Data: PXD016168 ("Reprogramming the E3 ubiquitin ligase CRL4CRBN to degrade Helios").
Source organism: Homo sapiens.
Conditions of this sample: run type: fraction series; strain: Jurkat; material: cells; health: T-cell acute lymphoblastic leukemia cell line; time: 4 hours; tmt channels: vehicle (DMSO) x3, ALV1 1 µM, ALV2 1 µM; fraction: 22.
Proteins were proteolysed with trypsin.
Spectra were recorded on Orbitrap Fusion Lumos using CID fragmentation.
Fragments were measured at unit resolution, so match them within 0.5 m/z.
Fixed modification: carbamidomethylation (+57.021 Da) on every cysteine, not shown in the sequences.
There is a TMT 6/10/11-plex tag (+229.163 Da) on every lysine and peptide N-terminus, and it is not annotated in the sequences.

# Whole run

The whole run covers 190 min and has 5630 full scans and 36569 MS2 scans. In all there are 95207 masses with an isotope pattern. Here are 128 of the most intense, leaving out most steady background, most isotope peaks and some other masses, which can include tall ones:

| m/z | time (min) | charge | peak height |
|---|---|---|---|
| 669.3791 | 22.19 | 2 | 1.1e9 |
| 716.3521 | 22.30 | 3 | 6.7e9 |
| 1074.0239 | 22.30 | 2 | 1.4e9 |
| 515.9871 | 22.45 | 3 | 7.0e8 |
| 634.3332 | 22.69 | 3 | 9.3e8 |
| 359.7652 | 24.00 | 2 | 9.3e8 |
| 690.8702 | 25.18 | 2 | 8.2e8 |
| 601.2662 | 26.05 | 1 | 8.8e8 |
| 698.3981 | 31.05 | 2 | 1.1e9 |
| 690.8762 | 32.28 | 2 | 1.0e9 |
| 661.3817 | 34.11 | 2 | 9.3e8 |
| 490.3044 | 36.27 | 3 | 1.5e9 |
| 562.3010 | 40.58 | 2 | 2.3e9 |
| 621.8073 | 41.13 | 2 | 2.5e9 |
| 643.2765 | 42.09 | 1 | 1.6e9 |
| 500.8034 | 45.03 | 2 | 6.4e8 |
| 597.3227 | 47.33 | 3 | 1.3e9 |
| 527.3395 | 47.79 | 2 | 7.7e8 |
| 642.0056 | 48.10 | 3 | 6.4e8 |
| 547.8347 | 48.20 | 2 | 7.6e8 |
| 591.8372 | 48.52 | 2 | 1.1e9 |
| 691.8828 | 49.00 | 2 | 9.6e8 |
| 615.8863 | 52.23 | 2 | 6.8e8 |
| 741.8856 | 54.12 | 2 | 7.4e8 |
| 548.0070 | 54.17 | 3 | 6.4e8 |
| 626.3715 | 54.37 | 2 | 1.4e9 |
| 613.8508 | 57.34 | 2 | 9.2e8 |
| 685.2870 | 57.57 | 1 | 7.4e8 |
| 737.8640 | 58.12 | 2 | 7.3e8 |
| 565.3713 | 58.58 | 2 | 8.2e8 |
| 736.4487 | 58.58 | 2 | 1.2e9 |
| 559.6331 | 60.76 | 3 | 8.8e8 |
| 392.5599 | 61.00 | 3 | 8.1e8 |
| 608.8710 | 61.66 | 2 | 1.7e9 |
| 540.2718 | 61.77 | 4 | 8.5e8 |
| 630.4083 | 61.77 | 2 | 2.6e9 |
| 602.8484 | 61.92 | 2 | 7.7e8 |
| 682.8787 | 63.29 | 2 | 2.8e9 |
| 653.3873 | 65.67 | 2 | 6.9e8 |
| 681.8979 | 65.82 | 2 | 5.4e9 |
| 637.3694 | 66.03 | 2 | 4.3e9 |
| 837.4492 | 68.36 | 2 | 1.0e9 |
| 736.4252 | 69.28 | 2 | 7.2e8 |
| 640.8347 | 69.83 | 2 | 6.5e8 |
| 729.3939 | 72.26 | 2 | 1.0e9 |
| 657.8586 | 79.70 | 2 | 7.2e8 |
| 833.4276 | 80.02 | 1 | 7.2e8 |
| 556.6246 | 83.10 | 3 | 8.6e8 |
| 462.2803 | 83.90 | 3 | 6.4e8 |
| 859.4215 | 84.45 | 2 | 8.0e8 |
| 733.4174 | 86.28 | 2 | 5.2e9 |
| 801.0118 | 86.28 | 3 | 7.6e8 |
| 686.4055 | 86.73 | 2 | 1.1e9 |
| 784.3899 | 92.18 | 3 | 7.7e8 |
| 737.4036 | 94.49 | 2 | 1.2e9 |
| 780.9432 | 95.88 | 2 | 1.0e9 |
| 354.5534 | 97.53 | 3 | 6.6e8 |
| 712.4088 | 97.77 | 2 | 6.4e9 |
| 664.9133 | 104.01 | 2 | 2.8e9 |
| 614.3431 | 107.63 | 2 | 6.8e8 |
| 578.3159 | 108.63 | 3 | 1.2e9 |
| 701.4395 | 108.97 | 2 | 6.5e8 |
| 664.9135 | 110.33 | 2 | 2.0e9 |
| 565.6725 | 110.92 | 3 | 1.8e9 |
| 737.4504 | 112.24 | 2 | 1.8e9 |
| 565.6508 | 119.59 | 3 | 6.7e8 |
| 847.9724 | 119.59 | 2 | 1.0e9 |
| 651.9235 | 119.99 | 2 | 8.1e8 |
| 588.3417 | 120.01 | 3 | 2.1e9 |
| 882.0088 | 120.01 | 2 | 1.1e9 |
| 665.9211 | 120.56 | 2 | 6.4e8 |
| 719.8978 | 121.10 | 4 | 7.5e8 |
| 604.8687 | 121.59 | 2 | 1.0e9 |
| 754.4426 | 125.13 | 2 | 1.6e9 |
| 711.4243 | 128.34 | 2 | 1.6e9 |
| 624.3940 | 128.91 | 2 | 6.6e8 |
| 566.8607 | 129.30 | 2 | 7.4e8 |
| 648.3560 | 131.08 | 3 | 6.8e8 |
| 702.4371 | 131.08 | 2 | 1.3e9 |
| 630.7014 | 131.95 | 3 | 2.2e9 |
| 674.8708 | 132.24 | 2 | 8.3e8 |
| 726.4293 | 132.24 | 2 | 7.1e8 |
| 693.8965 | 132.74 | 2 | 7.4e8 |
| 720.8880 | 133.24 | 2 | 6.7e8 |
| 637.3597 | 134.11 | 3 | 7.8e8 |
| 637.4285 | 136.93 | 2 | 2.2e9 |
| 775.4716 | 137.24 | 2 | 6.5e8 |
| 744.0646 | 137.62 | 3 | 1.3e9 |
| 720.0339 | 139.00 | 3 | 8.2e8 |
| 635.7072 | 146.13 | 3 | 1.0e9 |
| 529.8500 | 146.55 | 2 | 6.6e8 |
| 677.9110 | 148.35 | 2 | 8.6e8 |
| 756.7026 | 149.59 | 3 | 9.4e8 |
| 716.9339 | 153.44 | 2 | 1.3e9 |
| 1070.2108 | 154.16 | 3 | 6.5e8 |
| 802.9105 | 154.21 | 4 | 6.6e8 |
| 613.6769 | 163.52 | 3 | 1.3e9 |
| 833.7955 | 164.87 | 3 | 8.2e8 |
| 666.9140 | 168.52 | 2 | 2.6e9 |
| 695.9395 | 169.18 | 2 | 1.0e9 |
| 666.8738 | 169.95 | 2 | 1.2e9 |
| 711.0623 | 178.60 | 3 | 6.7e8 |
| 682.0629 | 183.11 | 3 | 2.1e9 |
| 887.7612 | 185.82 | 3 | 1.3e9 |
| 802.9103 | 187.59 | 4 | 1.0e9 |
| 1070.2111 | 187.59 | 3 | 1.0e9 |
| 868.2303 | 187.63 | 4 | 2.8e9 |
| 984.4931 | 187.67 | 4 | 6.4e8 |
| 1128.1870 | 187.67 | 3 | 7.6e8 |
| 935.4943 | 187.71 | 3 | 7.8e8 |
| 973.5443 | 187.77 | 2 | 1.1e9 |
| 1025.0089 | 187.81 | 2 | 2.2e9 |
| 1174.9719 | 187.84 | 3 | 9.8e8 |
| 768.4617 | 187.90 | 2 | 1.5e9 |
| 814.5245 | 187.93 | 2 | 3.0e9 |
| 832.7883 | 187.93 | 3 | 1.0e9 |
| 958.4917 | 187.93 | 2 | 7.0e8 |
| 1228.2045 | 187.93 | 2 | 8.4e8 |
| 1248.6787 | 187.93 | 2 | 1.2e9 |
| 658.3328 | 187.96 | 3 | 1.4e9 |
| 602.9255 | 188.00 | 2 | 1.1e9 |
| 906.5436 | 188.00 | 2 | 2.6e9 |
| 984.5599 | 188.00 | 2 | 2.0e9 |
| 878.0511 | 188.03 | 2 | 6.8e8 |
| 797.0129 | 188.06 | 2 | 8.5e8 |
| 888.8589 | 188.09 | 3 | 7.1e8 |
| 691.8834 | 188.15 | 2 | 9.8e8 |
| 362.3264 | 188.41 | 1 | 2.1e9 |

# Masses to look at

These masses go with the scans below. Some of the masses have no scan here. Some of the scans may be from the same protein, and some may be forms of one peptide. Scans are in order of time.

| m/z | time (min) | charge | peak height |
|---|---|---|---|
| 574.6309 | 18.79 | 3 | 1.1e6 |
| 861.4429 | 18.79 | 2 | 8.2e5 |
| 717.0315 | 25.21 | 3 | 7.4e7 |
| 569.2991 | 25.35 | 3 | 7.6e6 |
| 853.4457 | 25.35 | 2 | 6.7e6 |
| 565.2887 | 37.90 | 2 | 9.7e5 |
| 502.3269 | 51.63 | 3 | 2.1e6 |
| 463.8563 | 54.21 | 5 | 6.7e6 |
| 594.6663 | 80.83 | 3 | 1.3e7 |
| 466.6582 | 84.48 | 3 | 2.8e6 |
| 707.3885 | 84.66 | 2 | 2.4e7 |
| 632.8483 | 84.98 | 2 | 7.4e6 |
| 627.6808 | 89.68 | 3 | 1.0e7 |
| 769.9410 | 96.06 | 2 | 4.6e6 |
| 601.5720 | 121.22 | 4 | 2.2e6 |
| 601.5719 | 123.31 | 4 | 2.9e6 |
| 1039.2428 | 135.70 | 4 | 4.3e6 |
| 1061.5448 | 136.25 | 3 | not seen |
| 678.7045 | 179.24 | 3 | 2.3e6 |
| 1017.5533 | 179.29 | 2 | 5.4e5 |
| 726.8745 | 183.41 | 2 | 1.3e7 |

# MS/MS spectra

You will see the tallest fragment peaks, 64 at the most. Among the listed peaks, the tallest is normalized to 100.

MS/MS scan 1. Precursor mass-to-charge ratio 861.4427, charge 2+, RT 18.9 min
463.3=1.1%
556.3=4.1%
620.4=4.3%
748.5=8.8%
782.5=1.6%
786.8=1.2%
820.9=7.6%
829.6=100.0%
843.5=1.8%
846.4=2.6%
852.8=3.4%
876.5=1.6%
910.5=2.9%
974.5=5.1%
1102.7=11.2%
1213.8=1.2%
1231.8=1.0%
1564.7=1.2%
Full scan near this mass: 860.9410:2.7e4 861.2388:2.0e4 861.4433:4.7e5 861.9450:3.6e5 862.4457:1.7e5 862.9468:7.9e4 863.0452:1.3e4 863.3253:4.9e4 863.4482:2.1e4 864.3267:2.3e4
What each peak is: y5 at 748.5 | y6 +Q at 876.5 | y8 +PE at 1102.7 | b3 +NM(ox)E at 620.4 | b5 +PE at 846.4 | b6 +Q at 974.5 | y9-H2O at 1213.8
Peptide call: NM(ox)EPEQPSTSK [0.99]

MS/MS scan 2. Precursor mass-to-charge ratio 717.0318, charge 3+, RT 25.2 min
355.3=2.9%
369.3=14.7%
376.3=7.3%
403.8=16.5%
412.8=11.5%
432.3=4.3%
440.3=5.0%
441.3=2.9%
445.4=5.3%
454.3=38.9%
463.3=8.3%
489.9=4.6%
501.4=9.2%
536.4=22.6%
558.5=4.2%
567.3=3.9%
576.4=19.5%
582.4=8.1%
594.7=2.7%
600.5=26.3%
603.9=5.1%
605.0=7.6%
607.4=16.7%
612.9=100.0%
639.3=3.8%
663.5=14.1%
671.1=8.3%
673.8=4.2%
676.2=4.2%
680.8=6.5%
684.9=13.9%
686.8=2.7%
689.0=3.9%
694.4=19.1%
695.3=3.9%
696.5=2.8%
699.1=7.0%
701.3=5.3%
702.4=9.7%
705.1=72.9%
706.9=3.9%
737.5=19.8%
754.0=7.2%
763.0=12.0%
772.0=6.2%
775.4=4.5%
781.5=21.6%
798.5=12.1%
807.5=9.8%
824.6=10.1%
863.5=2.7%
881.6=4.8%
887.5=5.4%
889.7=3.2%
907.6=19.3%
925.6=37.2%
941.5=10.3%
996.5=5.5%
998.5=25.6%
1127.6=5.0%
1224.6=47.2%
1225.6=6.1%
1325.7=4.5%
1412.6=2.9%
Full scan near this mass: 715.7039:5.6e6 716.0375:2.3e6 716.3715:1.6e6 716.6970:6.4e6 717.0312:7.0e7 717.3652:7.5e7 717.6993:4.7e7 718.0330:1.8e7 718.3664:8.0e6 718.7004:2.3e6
What each peak is: y1 +K at 376.3 | y2 +C at 536.4 | y3 +A at 607.4 | y4 +S at 694.4 | y5 +S at 781.5 | y6 +C at 941.5 | y7 +G at 998.5 | y8 +E at 1127.6 | y9 +P at 1224.6 | y9++ at 612.9 | y10 +T at 1325.7 | y10++ at 663.5 | y11 +S at 1412.6 | y11++ at 706.9 | y12++ +H at 775.4 | b3 +AIS at 501.4 | b4 +V at 600.5 | b5 +H at 737.5 | b5++ at 369.3 | b6 +S at 824.6 | b6++ at 412.8 | b7 +T at 925.6 | b7++ at 463.3 | b9++ +PE at 576.4 | b10++ +G at 605.0 | b11++ +C at 684.9 | b13++ +SS at 772.0 | b14++ +A at 807.5 | b15++ +C at 887.5 | y9-H2O++ at 603.9 | b4-H2O at 582.4 | b7-H2O at 907.6 | b7-H2O++ at 454.3 | b9-H2O++ at 567.3 | b13-H2O++ at 763.0 | b14-H2O++ at 798.5 | y4 13C at 695.3 | y9 13C at 1225.6
Peptide call: AISVHSTPEGCSSACK [0.99]

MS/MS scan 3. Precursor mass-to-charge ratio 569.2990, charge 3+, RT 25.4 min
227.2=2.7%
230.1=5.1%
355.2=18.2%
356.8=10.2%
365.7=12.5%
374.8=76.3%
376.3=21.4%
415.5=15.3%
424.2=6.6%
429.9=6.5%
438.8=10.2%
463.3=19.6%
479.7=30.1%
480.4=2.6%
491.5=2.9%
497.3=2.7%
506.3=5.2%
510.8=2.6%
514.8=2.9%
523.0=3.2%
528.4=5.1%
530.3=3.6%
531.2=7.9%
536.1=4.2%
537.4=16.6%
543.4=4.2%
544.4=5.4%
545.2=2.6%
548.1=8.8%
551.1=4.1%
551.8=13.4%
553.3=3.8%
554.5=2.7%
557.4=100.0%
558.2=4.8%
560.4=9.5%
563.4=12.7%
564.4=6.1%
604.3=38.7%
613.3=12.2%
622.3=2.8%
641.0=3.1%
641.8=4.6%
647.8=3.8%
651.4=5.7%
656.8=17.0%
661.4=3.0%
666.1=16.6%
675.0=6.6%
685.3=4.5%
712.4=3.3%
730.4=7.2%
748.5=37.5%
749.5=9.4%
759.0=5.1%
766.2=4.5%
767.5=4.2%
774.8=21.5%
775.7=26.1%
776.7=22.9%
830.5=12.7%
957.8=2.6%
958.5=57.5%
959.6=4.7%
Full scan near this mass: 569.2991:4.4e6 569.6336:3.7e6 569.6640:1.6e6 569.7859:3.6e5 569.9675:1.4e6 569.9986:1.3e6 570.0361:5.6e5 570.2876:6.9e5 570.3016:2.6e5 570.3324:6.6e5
Against scan 1, the neutral mass is about 16.00 Da lighter. The peaks in common include scan 1's y5. Shifted by that mass: that scan's b3 to 604.3, b5 to 830.5, b6 to 958.5.
What each peak is: y1 +K at 376.3 | y2 +S at 463.3 | y4 +ST at 651.4 | y5 +P at 748.5 | y5++ at 374.8 | y6++ +Q at 438.8 | y8++ +PE at 551.8 | b3 +NME at 604.3 | b5 +PE at 830.5 | b6 +Q at 958.5 | b6++ at 479.7 | b7++ +P at 528.4 | b10++ +STS at 666.1 | b9-H2O++ at 613.3 | b10-H2O++ at 656.8 | y5 13C at 749.5 | b6 13C at 959.6
Peptide call: NMEPEQPSTSK [0.99]

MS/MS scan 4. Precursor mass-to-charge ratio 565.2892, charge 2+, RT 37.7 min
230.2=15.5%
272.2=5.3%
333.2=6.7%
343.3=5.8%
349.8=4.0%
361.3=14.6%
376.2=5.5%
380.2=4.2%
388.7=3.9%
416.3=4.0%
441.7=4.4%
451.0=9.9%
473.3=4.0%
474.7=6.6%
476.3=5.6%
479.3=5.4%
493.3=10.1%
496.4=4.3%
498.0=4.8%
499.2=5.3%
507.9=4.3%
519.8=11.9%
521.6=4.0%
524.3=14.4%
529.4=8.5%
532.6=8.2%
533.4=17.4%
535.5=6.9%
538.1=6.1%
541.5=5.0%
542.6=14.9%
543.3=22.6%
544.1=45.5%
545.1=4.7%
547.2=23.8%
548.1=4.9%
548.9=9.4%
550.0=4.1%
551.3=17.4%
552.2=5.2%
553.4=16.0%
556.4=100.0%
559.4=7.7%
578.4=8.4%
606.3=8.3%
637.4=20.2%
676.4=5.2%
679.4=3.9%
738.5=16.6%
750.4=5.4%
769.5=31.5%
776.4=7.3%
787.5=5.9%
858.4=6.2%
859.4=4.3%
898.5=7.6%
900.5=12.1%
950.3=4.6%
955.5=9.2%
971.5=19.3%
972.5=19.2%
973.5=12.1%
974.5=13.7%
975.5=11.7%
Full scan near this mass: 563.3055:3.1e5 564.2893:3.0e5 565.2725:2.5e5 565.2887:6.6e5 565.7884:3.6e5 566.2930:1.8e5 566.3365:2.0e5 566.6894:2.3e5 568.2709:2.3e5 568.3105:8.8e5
What each peak is: y4 at 493.3 | y5 +I at 606.3 | y6 +Y at 769.5 | b1 +M at 361.3 | b2 +Y at 524.3 | b3 +I at 637.4 | b4 +T at 738.5 | b5 +C at 898.5 | b6 +G at 955.5 | y4-NH3 at 476.3 | a1 at 333.2 | a2 at 496.4 | prec-H2O++ at 556.4
Peptide call: MYITCGR [0.99]

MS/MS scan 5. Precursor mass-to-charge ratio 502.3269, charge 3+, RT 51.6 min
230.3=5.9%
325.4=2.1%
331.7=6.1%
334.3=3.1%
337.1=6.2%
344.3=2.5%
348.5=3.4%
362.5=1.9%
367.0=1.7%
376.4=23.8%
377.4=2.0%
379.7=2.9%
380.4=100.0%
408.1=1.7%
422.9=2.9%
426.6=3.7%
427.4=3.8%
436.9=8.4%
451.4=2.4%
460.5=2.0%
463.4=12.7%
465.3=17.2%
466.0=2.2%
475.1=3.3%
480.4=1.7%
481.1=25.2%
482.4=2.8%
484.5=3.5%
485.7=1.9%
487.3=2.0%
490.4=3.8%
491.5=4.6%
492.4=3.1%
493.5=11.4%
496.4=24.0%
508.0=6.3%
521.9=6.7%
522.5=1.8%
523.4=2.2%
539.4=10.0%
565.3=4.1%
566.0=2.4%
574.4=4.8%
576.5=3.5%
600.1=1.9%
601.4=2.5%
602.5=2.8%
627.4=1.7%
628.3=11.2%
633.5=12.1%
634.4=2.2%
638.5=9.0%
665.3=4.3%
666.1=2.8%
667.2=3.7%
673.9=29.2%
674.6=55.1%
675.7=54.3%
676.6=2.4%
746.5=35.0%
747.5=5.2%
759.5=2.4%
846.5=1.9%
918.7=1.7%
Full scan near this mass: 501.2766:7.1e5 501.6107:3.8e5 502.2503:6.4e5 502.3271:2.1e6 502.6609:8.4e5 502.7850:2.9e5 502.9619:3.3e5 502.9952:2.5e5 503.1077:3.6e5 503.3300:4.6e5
What each peak is: y1 +K at 376.4 | y2 +S at 463.4 | y3 +L at 576.5 | y4 +G at 633.5 | y5 +L at 746.5 | y7 +GD at 918.7 | b3 +KGD at 759.5 | b3++ at 380.4 | b4++ +L at 436.9 | b5++ +G at 465.3 | b6++ +L at 521.9 | prec-H2O+++ at 496.4 | y1 13C at 377.4 | y4 13C at 634.4 | y5 13C at 747.5
Peptide call: KGDLGLSK [0.99]

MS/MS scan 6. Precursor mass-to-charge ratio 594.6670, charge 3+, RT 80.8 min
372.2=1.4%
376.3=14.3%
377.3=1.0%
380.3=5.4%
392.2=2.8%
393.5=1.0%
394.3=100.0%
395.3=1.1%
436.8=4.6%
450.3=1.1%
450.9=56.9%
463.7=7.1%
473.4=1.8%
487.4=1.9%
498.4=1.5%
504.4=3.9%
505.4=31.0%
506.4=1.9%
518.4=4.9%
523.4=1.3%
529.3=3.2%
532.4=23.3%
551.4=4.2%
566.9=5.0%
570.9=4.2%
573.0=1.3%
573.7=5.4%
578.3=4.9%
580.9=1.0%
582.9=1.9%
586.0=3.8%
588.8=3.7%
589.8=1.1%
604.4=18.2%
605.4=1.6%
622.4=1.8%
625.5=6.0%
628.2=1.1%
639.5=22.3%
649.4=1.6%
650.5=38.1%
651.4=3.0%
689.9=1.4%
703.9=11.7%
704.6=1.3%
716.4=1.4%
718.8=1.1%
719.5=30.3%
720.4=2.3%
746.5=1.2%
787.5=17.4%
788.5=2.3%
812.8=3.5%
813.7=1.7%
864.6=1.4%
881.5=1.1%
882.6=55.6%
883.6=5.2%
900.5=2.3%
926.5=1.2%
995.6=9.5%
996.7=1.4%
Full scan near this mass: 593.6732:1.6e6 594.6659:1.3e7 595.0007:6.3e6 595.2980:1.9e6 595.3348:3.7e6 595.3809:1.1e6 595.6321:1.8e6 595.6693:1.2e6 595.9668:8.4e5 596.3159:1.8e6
What each peak is: y1 +K at 376.3 | y2 +E at 505.4 | y3 +V at 604.4 | y4 +D at 719.5 | y5 +Y at 882.6 | y6 +I at 995.6 | y7++ +H at 566.9 | b3 +TGY at 551.4 | b4 +V at 650.5 | b5 +H at 787.5 | b5++ at 394.3 | b6 +I at 900.5 | b6++ at 450.9 | b7++ +Y at 532.4 | b9++ +DV at 639.5 | b10++ +E at 703.9 | y1 13C at 377.3 | y2 13C at 506.4 | y3 13C at 605.4 | b4 13C at 651.4 | y4 13C at 720.4 | b5 13C at 788.5 | y5 13C at 883.6 | y6 13C at 996.7
Peptide call: TGYVHIYDVEK [0.99]

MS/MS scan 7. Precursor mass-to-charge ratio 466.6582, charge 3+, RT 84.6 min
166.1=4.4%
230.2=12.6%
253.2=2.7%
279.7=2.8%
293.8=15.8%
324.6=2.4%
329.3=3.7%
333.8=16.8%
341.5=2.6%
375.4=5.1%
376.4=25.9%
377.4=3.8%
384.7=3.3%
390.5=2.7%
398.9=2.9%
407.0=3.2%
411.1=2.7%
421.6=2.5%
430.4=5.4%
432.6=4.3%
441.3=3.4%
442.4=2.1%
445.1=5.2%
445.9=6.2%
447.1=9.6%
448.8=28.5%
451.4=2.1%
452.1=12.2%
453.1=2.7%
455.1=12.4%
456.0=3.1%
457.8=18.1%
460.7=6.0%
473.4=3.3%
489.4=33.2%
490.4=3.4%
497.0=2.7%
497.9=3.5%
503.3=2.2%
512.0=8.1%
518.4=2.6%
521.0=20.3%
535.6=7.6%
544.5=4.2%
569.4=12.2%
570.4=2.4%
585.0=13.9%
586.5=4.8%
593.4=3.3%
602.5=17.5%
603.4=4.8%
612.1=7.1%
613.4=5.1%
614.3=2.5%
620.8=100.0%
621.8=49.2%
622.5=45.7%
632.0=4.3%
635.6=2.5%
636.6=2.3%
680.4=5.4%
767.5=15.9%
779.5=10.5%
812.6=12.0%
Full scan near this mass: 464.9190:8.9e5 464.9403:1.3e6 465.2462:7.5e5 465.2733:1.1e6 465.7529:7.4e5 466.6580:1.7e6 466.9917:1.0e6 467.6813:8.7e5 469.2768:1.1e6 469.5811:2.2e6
What each peak is: y1 +K at 376.4 | y2 +L at 489.4 | y3 +L at 602.5 | y5 +PL at 812.6 | y5++ at 407.0 | y7++ +TR at 535.6 | b1 +V at 329.3 | b2 +T at 430.4 | b3 +R at 586.5 | b3++ at 293.8 | b7++ at 512.0 | b3-NH3 at 569.4 | y1 13C at 377.4 | y2 13C at 490.4 | b3-NH3 13C at 570.4 | y3 13C at 603.4
Peptide call: VTRPLLLK [0.60] / SRLPILIK [0.35]
Different peptides fit this precursor.

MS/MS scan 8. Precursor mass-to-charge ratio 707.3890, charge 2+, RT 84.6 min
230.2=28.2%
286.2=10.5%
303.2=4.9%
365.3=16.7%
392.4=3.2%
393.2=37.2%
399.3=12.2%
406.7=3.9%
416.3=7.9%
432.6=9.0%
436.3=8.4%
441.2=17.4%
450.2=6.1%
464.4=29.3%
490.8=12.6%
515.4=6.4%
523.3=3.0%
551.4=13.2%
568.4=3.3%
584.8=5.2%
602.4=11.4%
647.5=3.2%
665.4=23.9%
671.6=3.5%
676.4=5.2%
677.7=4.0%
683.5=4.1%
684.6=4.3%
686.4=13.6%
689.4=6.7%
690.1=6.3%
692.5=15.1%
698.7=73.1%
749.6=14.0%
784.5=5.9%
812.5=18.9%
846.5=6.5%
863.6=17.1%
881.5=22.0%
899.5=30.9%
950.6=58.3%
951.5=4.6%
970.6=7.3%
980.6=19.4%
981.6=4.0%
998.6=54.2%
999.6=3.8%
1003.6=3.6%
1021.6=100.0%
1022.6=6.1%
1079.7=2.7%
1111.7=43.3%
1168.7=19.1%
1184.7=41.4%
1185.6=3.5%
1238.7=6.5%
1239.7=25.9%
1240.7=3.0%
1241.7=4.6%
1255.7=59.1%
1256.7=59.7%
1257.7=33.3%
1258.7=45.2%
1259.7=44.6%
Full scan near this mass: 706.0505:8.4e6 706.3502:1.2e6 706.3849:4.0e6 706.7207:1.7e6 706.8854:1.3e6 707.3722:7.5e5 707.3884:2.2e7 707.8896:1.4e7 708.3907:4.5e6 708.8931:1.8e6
What each peak is: y3 +GAR at 303.2 | y4 +I at 416.3 | y5 +V at 515.4 | y6 +S at 602.4 | y7 +F at 749.6 | y8 +N at 863.6 | y8++ at 432.6 | y9 +S at 950.6 | y10 +A at 1021.6 | b1 +Y at 393.2 | b2 +A at 464.4 | b3 +S at 551.4 | b4 +N at 665.4 | b5 +F at 812.5 | b6 +S at 899.5 | b7 +V at 998.6 | b8 +I at 1111.7 | b9 +G at 1168.7 | b10 +A at 1239.7 | y3-NH3 at 286.2 | y4-NH3 at 399.3 | y8-NH3 at 846.5 | y10-H2O at 1003.6 | b4-H2O at 647.5 | b6-H2O at 881.5 | b7-H2O at 980.6 | a1 at 365.3 | a2 at 436.3 | a3 at 523.3 | a5 at 784.5 | a7 at 970.6 | prec-H2O++ at 698.7 | y9 13C at 951.5 | b7 13C at 999.6 | y10 13C at 1022.6 | b10 13C at 1240.7
Peptide call: YASNFSVIGAR [0.99]

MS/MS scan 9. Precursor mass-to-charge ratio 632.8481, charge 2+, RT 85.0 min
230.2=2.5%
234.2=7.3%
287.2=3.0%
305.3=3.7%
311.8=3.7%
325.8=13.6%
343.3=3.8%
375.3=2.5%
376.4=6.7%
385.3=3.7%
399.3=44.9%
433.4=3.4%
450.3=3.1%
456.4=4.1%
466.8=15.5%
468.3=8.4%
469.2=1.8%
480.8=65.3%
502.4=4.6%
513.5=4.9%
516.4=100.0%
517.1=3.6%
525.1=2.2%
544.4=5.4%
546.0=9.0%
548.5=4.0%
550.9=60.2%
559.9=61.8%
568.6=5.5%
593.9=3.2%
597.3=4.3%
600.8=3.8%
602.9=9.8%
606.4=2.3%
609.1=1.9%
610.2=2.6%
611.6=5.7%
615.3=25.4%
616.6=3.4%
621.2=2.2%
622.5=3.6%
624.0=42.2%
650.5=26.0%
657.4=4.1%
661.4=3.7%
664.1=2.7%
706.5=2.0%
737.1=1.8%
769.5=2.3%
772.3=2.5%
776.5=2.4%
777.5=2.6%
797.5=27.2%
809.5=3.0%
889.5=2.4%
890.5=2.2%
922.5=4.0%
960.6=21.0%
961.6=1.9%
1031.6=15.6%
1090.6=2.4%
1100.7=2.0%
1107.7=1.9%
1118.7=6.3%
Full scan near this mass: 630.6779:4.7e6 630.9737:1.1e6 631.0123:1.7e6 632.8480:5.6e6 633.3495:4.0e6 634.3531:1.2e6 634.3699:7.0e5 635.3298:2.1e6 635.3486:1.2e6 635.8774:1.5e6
What each peak is: y2 +SQ at 234.2 | y3 +A at 305.3 | y4 +Y at 468.3 | y5 +F at 615.3 | y7 +GH at 809.5 | y8 +I at 922.5 | b1 +I at 343.3 | b2 +I at 456.4 | b3 +G at 513.5 | b4 +H at 650.5 | b4++ at 325.8 | b5 +F at 797.5 | b5++ at 399.3 | b6 +Y at 960.6 | b6++ at 480.8 | b7 +A at 1031.6 | b7++ at 516.4 | b8 +S at 1118.7 | b8++ at 559.9 | y3-H2O at 287.2 | y4-H2O at 450.3 | y5-H2O at 597.3 | b8-H2O at 1100.7 | b8-H2O++ at 550.9 | a4 at 622.5 | a5 at 769.5 | a8 at 1090.6 | prec-H2O++ at 624.0 | y4 13C at 469.2 | b6 13C at 961.6
Peptide call: IIGHFYASQ [0.99]

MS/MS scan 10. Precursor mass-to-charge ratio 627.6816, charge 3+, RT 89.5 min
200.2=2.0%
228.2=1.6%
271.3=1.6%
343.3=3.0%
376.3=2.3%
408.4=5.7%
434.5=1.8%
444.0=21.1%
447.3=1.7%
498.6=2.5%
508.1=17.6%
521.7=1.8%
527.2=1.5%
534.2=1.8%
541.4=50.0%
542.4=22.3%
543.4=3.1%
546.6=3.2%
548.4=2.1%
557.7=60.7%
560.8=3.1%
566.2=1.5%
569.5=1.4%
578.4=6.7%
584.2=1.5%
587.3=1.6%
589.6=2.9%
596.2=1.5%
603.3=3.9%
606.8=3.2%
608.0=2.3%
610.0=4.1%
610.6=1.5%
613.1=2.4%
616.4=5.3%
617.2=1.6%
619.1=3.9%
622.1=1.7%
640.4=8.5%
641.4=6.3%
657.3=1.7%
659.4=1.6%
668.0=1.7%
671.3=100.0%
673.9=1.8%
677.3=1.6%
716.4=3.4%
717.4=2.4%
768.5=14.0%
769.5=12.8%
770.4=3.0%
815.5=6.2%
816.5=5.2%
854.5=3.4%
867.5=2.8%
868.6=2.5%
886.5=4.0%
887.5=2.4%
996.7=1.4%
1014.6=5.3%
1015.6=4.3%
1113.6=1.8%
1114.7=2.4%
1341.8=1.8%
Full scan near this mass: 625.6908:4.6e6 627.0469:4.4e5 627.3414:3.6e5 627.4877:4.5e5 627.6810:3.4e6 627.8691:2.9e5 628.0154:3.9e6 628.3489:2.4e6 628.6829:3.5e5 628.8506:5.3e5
What each peak is: y3 +PAR at 343.3 | y5 +PT at 541.4 | y6 +V at 640.4 | y7 +Q at 768.5 | y8 +V at 867.5 | b4 at 716.4 | b5 +V at 815.5 | b6 +A at 886.5 | b6++ at 444.0 | b7 +Q at 1014.6 | b7++ at 508.1 | b8 +V at 1113.6 | b8++ at 557.7 | b10++ +QV at 671.3 | b8-H2O++ at 548.4 | y5 13C at 542.4 | b6 13C at 887.5 | b7 13C at 1015.6
Peptide call: EEVEVAQVQVPTPAR [0.99]

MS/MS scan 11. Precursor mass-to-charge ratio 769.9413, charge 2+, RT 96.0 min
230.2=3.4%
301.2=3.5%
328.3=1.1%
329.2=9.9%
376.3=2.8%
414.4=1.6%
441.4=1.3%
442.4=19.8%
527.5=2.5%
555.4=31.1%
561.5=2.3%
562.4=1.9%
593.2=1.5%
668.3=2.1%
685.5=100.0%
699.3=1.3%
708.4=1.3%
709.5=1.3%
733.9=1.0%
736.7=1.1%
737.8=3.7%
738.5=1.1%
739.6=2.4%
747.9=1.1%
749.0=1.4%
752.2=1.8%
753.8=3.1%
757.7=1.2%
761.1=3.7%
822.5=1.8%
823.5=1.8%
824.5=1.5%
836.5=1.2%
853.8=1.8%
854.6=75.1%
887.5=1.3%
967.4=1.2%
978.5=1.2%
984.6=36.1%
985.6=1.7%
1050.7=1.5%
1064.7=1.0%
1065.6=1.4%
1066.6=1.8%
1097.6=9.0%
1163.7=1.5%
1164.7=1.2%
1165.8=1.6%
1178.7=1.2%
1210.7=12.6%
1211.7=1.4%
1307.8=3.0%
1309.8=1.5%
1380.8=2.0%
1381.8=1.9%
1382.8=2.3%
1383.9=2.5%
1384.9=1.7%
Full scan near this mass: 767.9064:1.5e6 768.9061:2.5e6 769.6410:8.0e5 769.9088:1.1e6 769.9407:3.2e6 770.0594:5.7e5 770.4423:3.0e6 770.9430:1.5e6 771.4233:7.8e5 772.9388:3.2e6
What each peak is: y6 at 685.5 | y9 +PSD at 984.6 | y10 +L at 1097.6 | y11 +L at 1210.7 | b1 +V at 329.2 | b2 +L at 442.4 | b3 +L at 555.4 | b5 +PS at 739.6 | b6 +D at 854.6 | b10 at 1307.8 | a1 at 301.2 | a3 at 527.5 | prec-H2O++ at 761.1 | y9 13C at 985.6 | y11 13C at 1211.7
Peptide call: VLLPSDPVQEGR [0.99]

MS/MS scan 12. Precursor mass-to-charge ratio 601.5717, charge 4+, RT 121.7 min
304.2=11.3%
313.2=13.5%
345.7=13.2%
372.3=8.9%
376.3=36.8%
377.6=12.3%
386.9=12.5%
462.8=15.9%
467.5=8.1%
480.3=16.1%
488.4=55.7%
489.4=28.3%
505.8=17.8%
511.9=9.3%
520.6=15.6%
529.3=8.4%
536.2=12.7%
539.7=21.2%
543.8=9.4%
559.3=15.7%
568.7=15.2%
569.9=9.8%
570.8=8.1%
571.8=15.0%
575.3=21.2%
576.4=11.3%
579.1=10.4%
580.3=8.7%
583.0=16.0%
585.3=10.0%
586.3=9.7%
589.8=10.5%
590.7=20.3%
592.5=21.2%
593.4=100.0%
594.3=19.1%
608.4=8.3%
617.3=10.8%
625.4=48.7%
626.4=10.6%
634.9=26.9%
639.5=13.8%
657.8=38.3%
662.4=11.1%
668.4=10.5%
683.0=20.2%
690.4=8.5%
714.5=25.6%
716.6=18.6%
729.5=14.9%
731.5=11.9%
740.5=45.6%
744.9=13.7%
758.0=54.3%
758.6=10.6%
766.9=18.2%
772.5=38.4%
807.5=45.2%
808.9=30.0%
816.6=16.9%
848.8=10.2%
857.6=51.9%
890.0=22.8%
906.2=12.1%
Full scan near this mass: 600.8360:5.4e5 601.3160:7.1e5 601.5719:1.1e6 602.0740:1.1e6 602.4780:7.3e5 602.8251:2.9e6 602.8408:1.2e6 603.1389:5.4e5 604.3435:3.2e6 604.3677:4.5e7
What each peak is: y4 at 488.4 | y5 +H at 625.4 | y6 +F at 772.5 | y9++ +YTV at 568.7 | y11++ +TQ at 683.0 | y12++ +D at 740.5 | y13++ +H at 808.9 | y14++ +P at 857.6 | y15++ +P at 906.2 | b2 +YS at 480.3 | b3 +I at 593.4 | b4 +P at 690.4 | b9++ at 634.9 | b10++ +Y at 716.6 | b11++ +T at 766.9 | b12++ +V at 816.6 | b13++ +F at 890.0 | b11-H2O++ at 758.0 | b12-H2O++ at 807.5 | b3 13C at 594.3 | y5 13C at 626.4
Peptide call: YSIPPHDTQYTVFHSLIR [0.99]

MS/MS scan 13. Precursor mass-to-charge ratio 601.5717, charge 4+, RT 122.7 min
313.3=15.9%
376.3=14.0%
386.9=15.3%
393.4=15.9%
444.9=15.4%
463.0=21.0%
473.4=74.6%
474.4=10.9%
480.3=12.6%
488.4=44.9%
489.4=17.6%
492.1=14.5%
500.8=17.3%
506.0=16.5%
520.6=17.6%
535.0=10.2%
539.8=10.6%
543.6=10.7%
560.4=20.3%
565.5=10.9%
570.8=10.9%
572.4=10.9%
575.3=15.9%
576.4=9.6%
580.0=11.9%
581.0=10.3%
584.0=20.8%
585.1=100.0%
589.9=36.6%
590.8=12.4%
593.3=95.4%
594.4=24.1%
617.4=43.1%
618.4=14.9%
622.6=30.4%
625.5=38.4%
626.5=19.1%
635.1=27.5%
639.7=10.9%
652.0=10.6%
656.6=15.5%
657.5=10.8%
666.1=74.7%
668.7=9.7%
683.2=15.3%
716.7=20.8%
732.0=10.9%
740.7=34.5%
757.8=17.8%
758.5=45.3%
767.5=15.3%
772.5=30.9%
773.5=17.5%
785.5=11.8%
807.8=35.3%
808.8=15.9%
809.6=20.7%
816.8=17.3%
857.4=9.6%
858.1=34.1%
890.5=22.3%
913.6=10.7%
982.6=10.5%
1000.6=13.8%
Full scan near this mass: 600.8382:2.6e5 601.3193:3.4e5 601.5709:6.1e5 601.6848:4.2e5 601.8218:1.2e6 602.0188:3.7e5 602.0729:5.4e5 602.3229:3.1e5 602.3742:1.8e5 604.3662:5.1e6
Same precursor as scan 12. Recurring here: that scan's b9++, b10++, y4, y5, y6, y11++, y12++ and y14++.
What each peak is: y4 at 488.4 | y5 +H at 625.5 | y6 +F at 772.5 | y6++ at 386.9 | y11++ at 683.2 | y12++ +D at 740.7 | y14++ +PH at 857.4 | b1 +Y at 393.4 | b2 +S at 480.3 | b3 +I at 593.3 | b6++ +PPH at 463.0 | b7++ +D at 520.6 | b9++ +TQ at 635.1 | b10++ +Y at 716.7 | a3 at 565.5 | y4 13C at 489.4 | b3 13C at 594.4 | y5 13C at 626.5 | y6 13C at 773.5
Peptide call: YSIPPHDTQYTVFHSLIR [0.99]

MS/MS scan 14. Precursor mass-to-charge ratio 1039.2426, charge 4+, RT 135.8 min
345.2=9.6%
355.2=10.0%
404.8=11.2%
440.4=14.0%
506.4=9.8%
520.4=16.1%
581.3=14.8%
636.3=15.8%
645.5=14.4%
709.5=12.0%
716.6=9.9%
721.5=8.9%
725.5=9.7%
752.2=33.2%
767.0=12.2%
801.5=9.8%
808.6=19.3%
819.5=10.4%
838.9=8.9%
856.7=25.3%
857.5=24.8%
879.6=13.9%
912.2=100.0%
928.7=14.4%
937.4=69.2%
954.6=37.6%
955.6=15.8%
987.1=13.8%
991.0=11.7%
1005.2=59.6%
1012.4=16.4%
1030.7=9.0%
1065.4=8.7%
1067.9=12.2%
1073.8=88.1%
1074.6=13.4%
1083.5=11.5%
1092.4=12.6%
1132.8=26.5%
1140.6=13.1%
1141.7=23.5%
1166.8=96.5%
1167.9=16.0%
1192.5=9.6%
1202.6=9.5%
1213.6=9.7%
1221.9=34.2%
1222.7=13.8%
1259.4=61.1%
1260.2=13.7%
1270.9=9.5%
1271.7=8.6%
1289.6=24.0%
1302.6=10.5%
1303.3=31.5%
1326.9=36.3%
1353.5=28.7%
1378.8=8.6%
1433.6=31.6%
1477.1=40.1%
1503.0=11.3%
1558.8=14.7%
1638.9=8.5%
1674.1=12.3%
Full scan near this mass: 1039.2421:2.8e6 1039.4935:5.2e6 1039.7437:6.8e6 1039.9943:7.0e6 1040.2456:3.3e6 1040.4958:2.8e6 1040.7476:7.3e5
What each peak is: y9 at 954.6 | y10 +E at 1083.5 | y11 +G at 1140.6 | y15 at 1503.0 | y15++ at 752.2 | y18++ +CPL at 937.4 | y21++ +SSV at 1073.8 | y22++ +W at 1166.8 | y24++ +GQ at 1259.4 | y25++ +S at 1302.6 | y26++ +T at 1353.5 | y27++ +C at 1433.6 | y28++ +S at 1477.1 | y31++ +ACY at 1674.1 | y35+++ at 1270.9 | b1 +D at 345.2 | b3 +VH at 581.3 | b4 +Q at 709.5 | b4++ at 355.2 | b5 +V at 808.6 | b5++ at 404.8 | b6 +A at 879.6 | b6++ at 440.4 | b7++ +C at 520.4 | b8 +Y at 1202.6 | b9 +S at 1289.6 | b9++ at 645.5 | b10++ +C at 725.5 | b12++ +TS at 819.5 | b14++ +GQ at 912.2 | b15++ +W at 1005.2 | b18++ +SSV at 1141.7 | b19++ +C at 1221.9 | b21++ +PL at 1326.9 | b18-H2O++ at 1132.8 | y9 13C at 955.6
Peptide call: DVHQVACYSCTSGQWSSVCPLPAGHGEPGIAVLDNR [0.99]

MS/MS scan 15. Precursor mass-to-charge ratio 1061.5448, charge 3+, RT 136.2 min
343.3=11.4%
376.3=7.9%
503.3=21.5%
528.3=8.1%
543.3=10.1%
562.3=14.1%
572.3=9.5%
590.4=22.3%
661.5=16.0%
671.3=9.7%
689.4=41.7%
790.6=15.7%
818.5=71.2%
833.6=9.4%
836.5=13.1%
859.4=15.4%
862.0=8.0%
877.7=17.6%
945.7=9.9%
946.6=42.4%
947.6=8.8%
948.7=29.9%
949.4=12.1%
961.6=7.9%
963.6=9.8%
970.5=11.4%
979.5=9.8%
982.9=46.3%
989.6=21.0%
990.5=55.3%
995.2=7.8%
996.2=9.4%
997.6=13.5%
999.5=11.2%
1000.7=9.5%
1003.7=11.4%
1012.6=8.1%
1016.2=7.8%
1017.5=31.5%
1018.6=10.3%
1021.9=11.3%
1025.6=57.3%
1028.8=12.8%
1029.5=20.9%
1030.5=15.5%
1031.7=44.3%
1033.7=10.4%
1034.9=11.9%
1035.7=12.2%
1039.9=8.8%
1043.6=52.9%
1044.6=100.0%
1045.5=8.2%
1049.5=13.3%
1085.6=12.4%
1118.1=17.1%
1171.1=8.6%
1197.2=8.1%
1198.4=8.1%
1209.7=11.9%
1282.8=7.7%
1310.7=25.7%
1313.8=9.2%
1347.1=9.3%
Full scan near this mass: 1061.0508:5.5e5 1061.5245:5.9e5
What each peak is: y1 +K at 376.3 | y5 at 790.6 | y6 +S at 877.7 | y7 +A at 948.7 | y8 +H at 1085.6 | y21++ at 1313.8 | b5 at 833.6 | b8 +SEC at 1209.7 | b9 +T at 1310.7 | b17++ at 1118.1 | b19++ +AS at 1197.2 | b7-H2O at 1031.7 | a9 at 1282.8
Peptide call: TLIFESECTPQSQFSIHASSNVNK [0.99]

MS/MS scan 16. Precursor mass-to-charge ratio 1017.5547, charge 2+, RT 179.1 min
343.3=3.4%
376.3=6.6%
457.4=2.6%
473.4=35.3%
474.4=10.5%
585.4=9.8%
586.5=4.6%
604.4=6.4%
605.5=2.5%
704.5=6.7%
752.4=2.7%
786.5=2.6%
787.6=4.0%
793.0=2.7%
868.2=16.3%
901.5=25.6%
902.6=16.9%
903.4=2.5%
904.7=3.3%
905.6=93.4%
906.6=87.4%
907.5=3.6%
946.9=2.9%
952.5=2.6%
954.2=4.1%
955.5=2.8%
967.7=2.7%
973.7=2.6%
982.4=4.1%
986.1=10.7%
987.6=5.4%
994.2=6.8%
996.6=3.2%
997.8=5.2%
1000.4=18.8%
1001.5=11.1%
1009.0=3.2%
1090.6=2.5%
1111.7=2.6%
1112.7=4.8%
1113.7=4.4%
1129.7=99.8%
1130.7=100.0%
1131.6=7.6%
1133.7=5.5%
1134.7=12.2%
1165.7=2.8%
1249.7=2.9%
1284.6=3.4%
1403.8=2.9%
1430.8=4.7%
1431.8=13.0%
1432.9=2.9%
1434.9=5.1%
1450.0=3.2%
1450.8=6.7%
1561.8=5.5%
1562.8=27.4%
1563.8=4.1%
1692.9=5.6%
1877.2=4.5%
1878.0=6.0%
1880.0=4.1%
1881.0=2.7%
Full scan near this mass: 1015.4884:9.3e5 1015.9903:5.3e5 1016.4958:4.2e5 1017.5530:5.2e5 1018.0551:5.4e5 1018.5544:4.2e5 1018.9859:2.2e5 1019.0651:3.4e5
What each peak is: y1 +K at 376.3 | y2 +P at 473.4 | y3 +M at 604.4 | y6 +PGF at 905.6 | y8 +LD at 1133.7 | b1 +L at 343.3 | b3 +LE at 585.4 | b5 +SN at 786.5 | b6 +D at 901.5 | b8 +LD at 1129.7 | b11 +PGF at 1430.8 | y11-H2O at 1431.8 | b7-H2O at 996.6 | b8-H2O at 1111.7 | b8-NH3 at 1112.7 | y2 13C at 474.4 | y3 13C at 605.5 | b6 13C at 902.6
Peptide call: LLESNDLDPGFMPK [0.99]

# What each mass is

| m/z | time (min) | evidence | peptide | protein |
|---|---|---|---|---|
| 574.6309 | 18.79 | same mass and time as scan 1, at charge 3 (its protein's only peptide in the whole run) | NM(ox)EPEQPSTSK | AVEN (rests on one peptide) |
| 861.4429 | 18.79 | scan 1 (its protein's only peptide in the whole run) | NM(ox)EPEQPSTSK | AVEN (rests on one peptide) |
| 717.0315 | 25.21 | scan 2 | AISVHSTPEGCSSACK | IGF2BP1 |
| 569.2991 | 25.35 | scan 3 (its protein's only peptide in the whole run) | NMEPEQPSTSK | AVEN (rests on one peptide) |
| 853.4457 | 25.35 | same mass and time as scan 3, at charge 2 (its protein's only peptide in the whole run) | NMEPEQPSTSK | AVEN (rests on one peptide) |
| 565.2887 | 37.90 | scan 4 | MYITCGR | KLHL22 |
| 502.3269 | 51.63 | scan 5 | KGDLGLSK | NSD1 |
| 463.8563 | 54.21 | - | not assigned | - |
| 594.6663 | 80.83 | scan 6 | TGYVHIYDVEK | KLHL22 |
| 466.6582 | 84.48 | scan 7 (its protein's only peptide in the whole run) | VTRPLLLK (uncertain) | CPNE7, if the peptide is right (rests on one peptide) |
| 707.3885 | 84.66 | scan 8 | YASNFSVIGAR | GAK |
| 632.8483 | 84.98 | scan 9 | IIGHFYASQ | IGF2BP1 |
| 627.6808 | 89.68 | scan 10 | EEVEVAQVQVPTPAR | TRMT1L |
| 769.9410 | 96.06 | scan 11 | VLLPSDPVQEGR | NSD1 |
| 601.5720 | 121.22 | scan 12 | YSIPPHDTQYTVFHSLIR | GAK |
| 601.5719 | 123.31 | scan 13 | YSIPPHDTQYTVFHSLIR | GAK |
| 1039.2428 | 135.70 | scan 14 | DVHQVACYSCTSGQWSSVCPLPAGHGEPGIAVLDNR | KLHL22 |
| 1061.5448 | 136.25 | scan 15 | TLIFESECTPQSQFSIHASSNVNK | TRMT1L |
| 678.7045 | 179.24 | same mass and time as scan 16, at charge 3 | LLESNDLDPGFMPK | NSD1 |
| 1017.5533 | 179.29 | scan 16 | LLESNDLDPGFMPK | NSD1 |
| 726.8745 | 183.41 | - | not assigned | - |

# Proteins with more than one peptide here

- Scans 2 and 9: 2 peptides of Insulin-like growth factor 2 mRNA-binding protein 1 (IGF2BP1, Q9NZI8). These scans cover residues 243-258 and 539-547 of its 577 residues.
- Scans 4, 6 and 14: 3 peptides of Kelch-like protein 22 (KLHL22, Q53GT1). These scans cover residues 448-454, 510-545 and 560-570 of its 634 residues.
- Scans 5, 11 and 16: 3 peptides of Histone-lysine N-methyltransferase, H3 lysine-36 specific (NSD1, Q96L73). These scans cover residues 1189-1200 and 1412-1433 of its 2696 residues.
- Scans 8, 12 and 13: 2 peptides of Cyclin-G-associated kinase (GAK, O14976). These scans cover residues 276-293 and 1149-1159 of its 1311 residues.
- Scans 10 and 15: 2 peptides of tRNA (guanine(27)-N(2))-dimethyltransferase (TRMT1L, Q7Z2T5). These scans cover residues 15-29 and 562-585 of its 733 residues.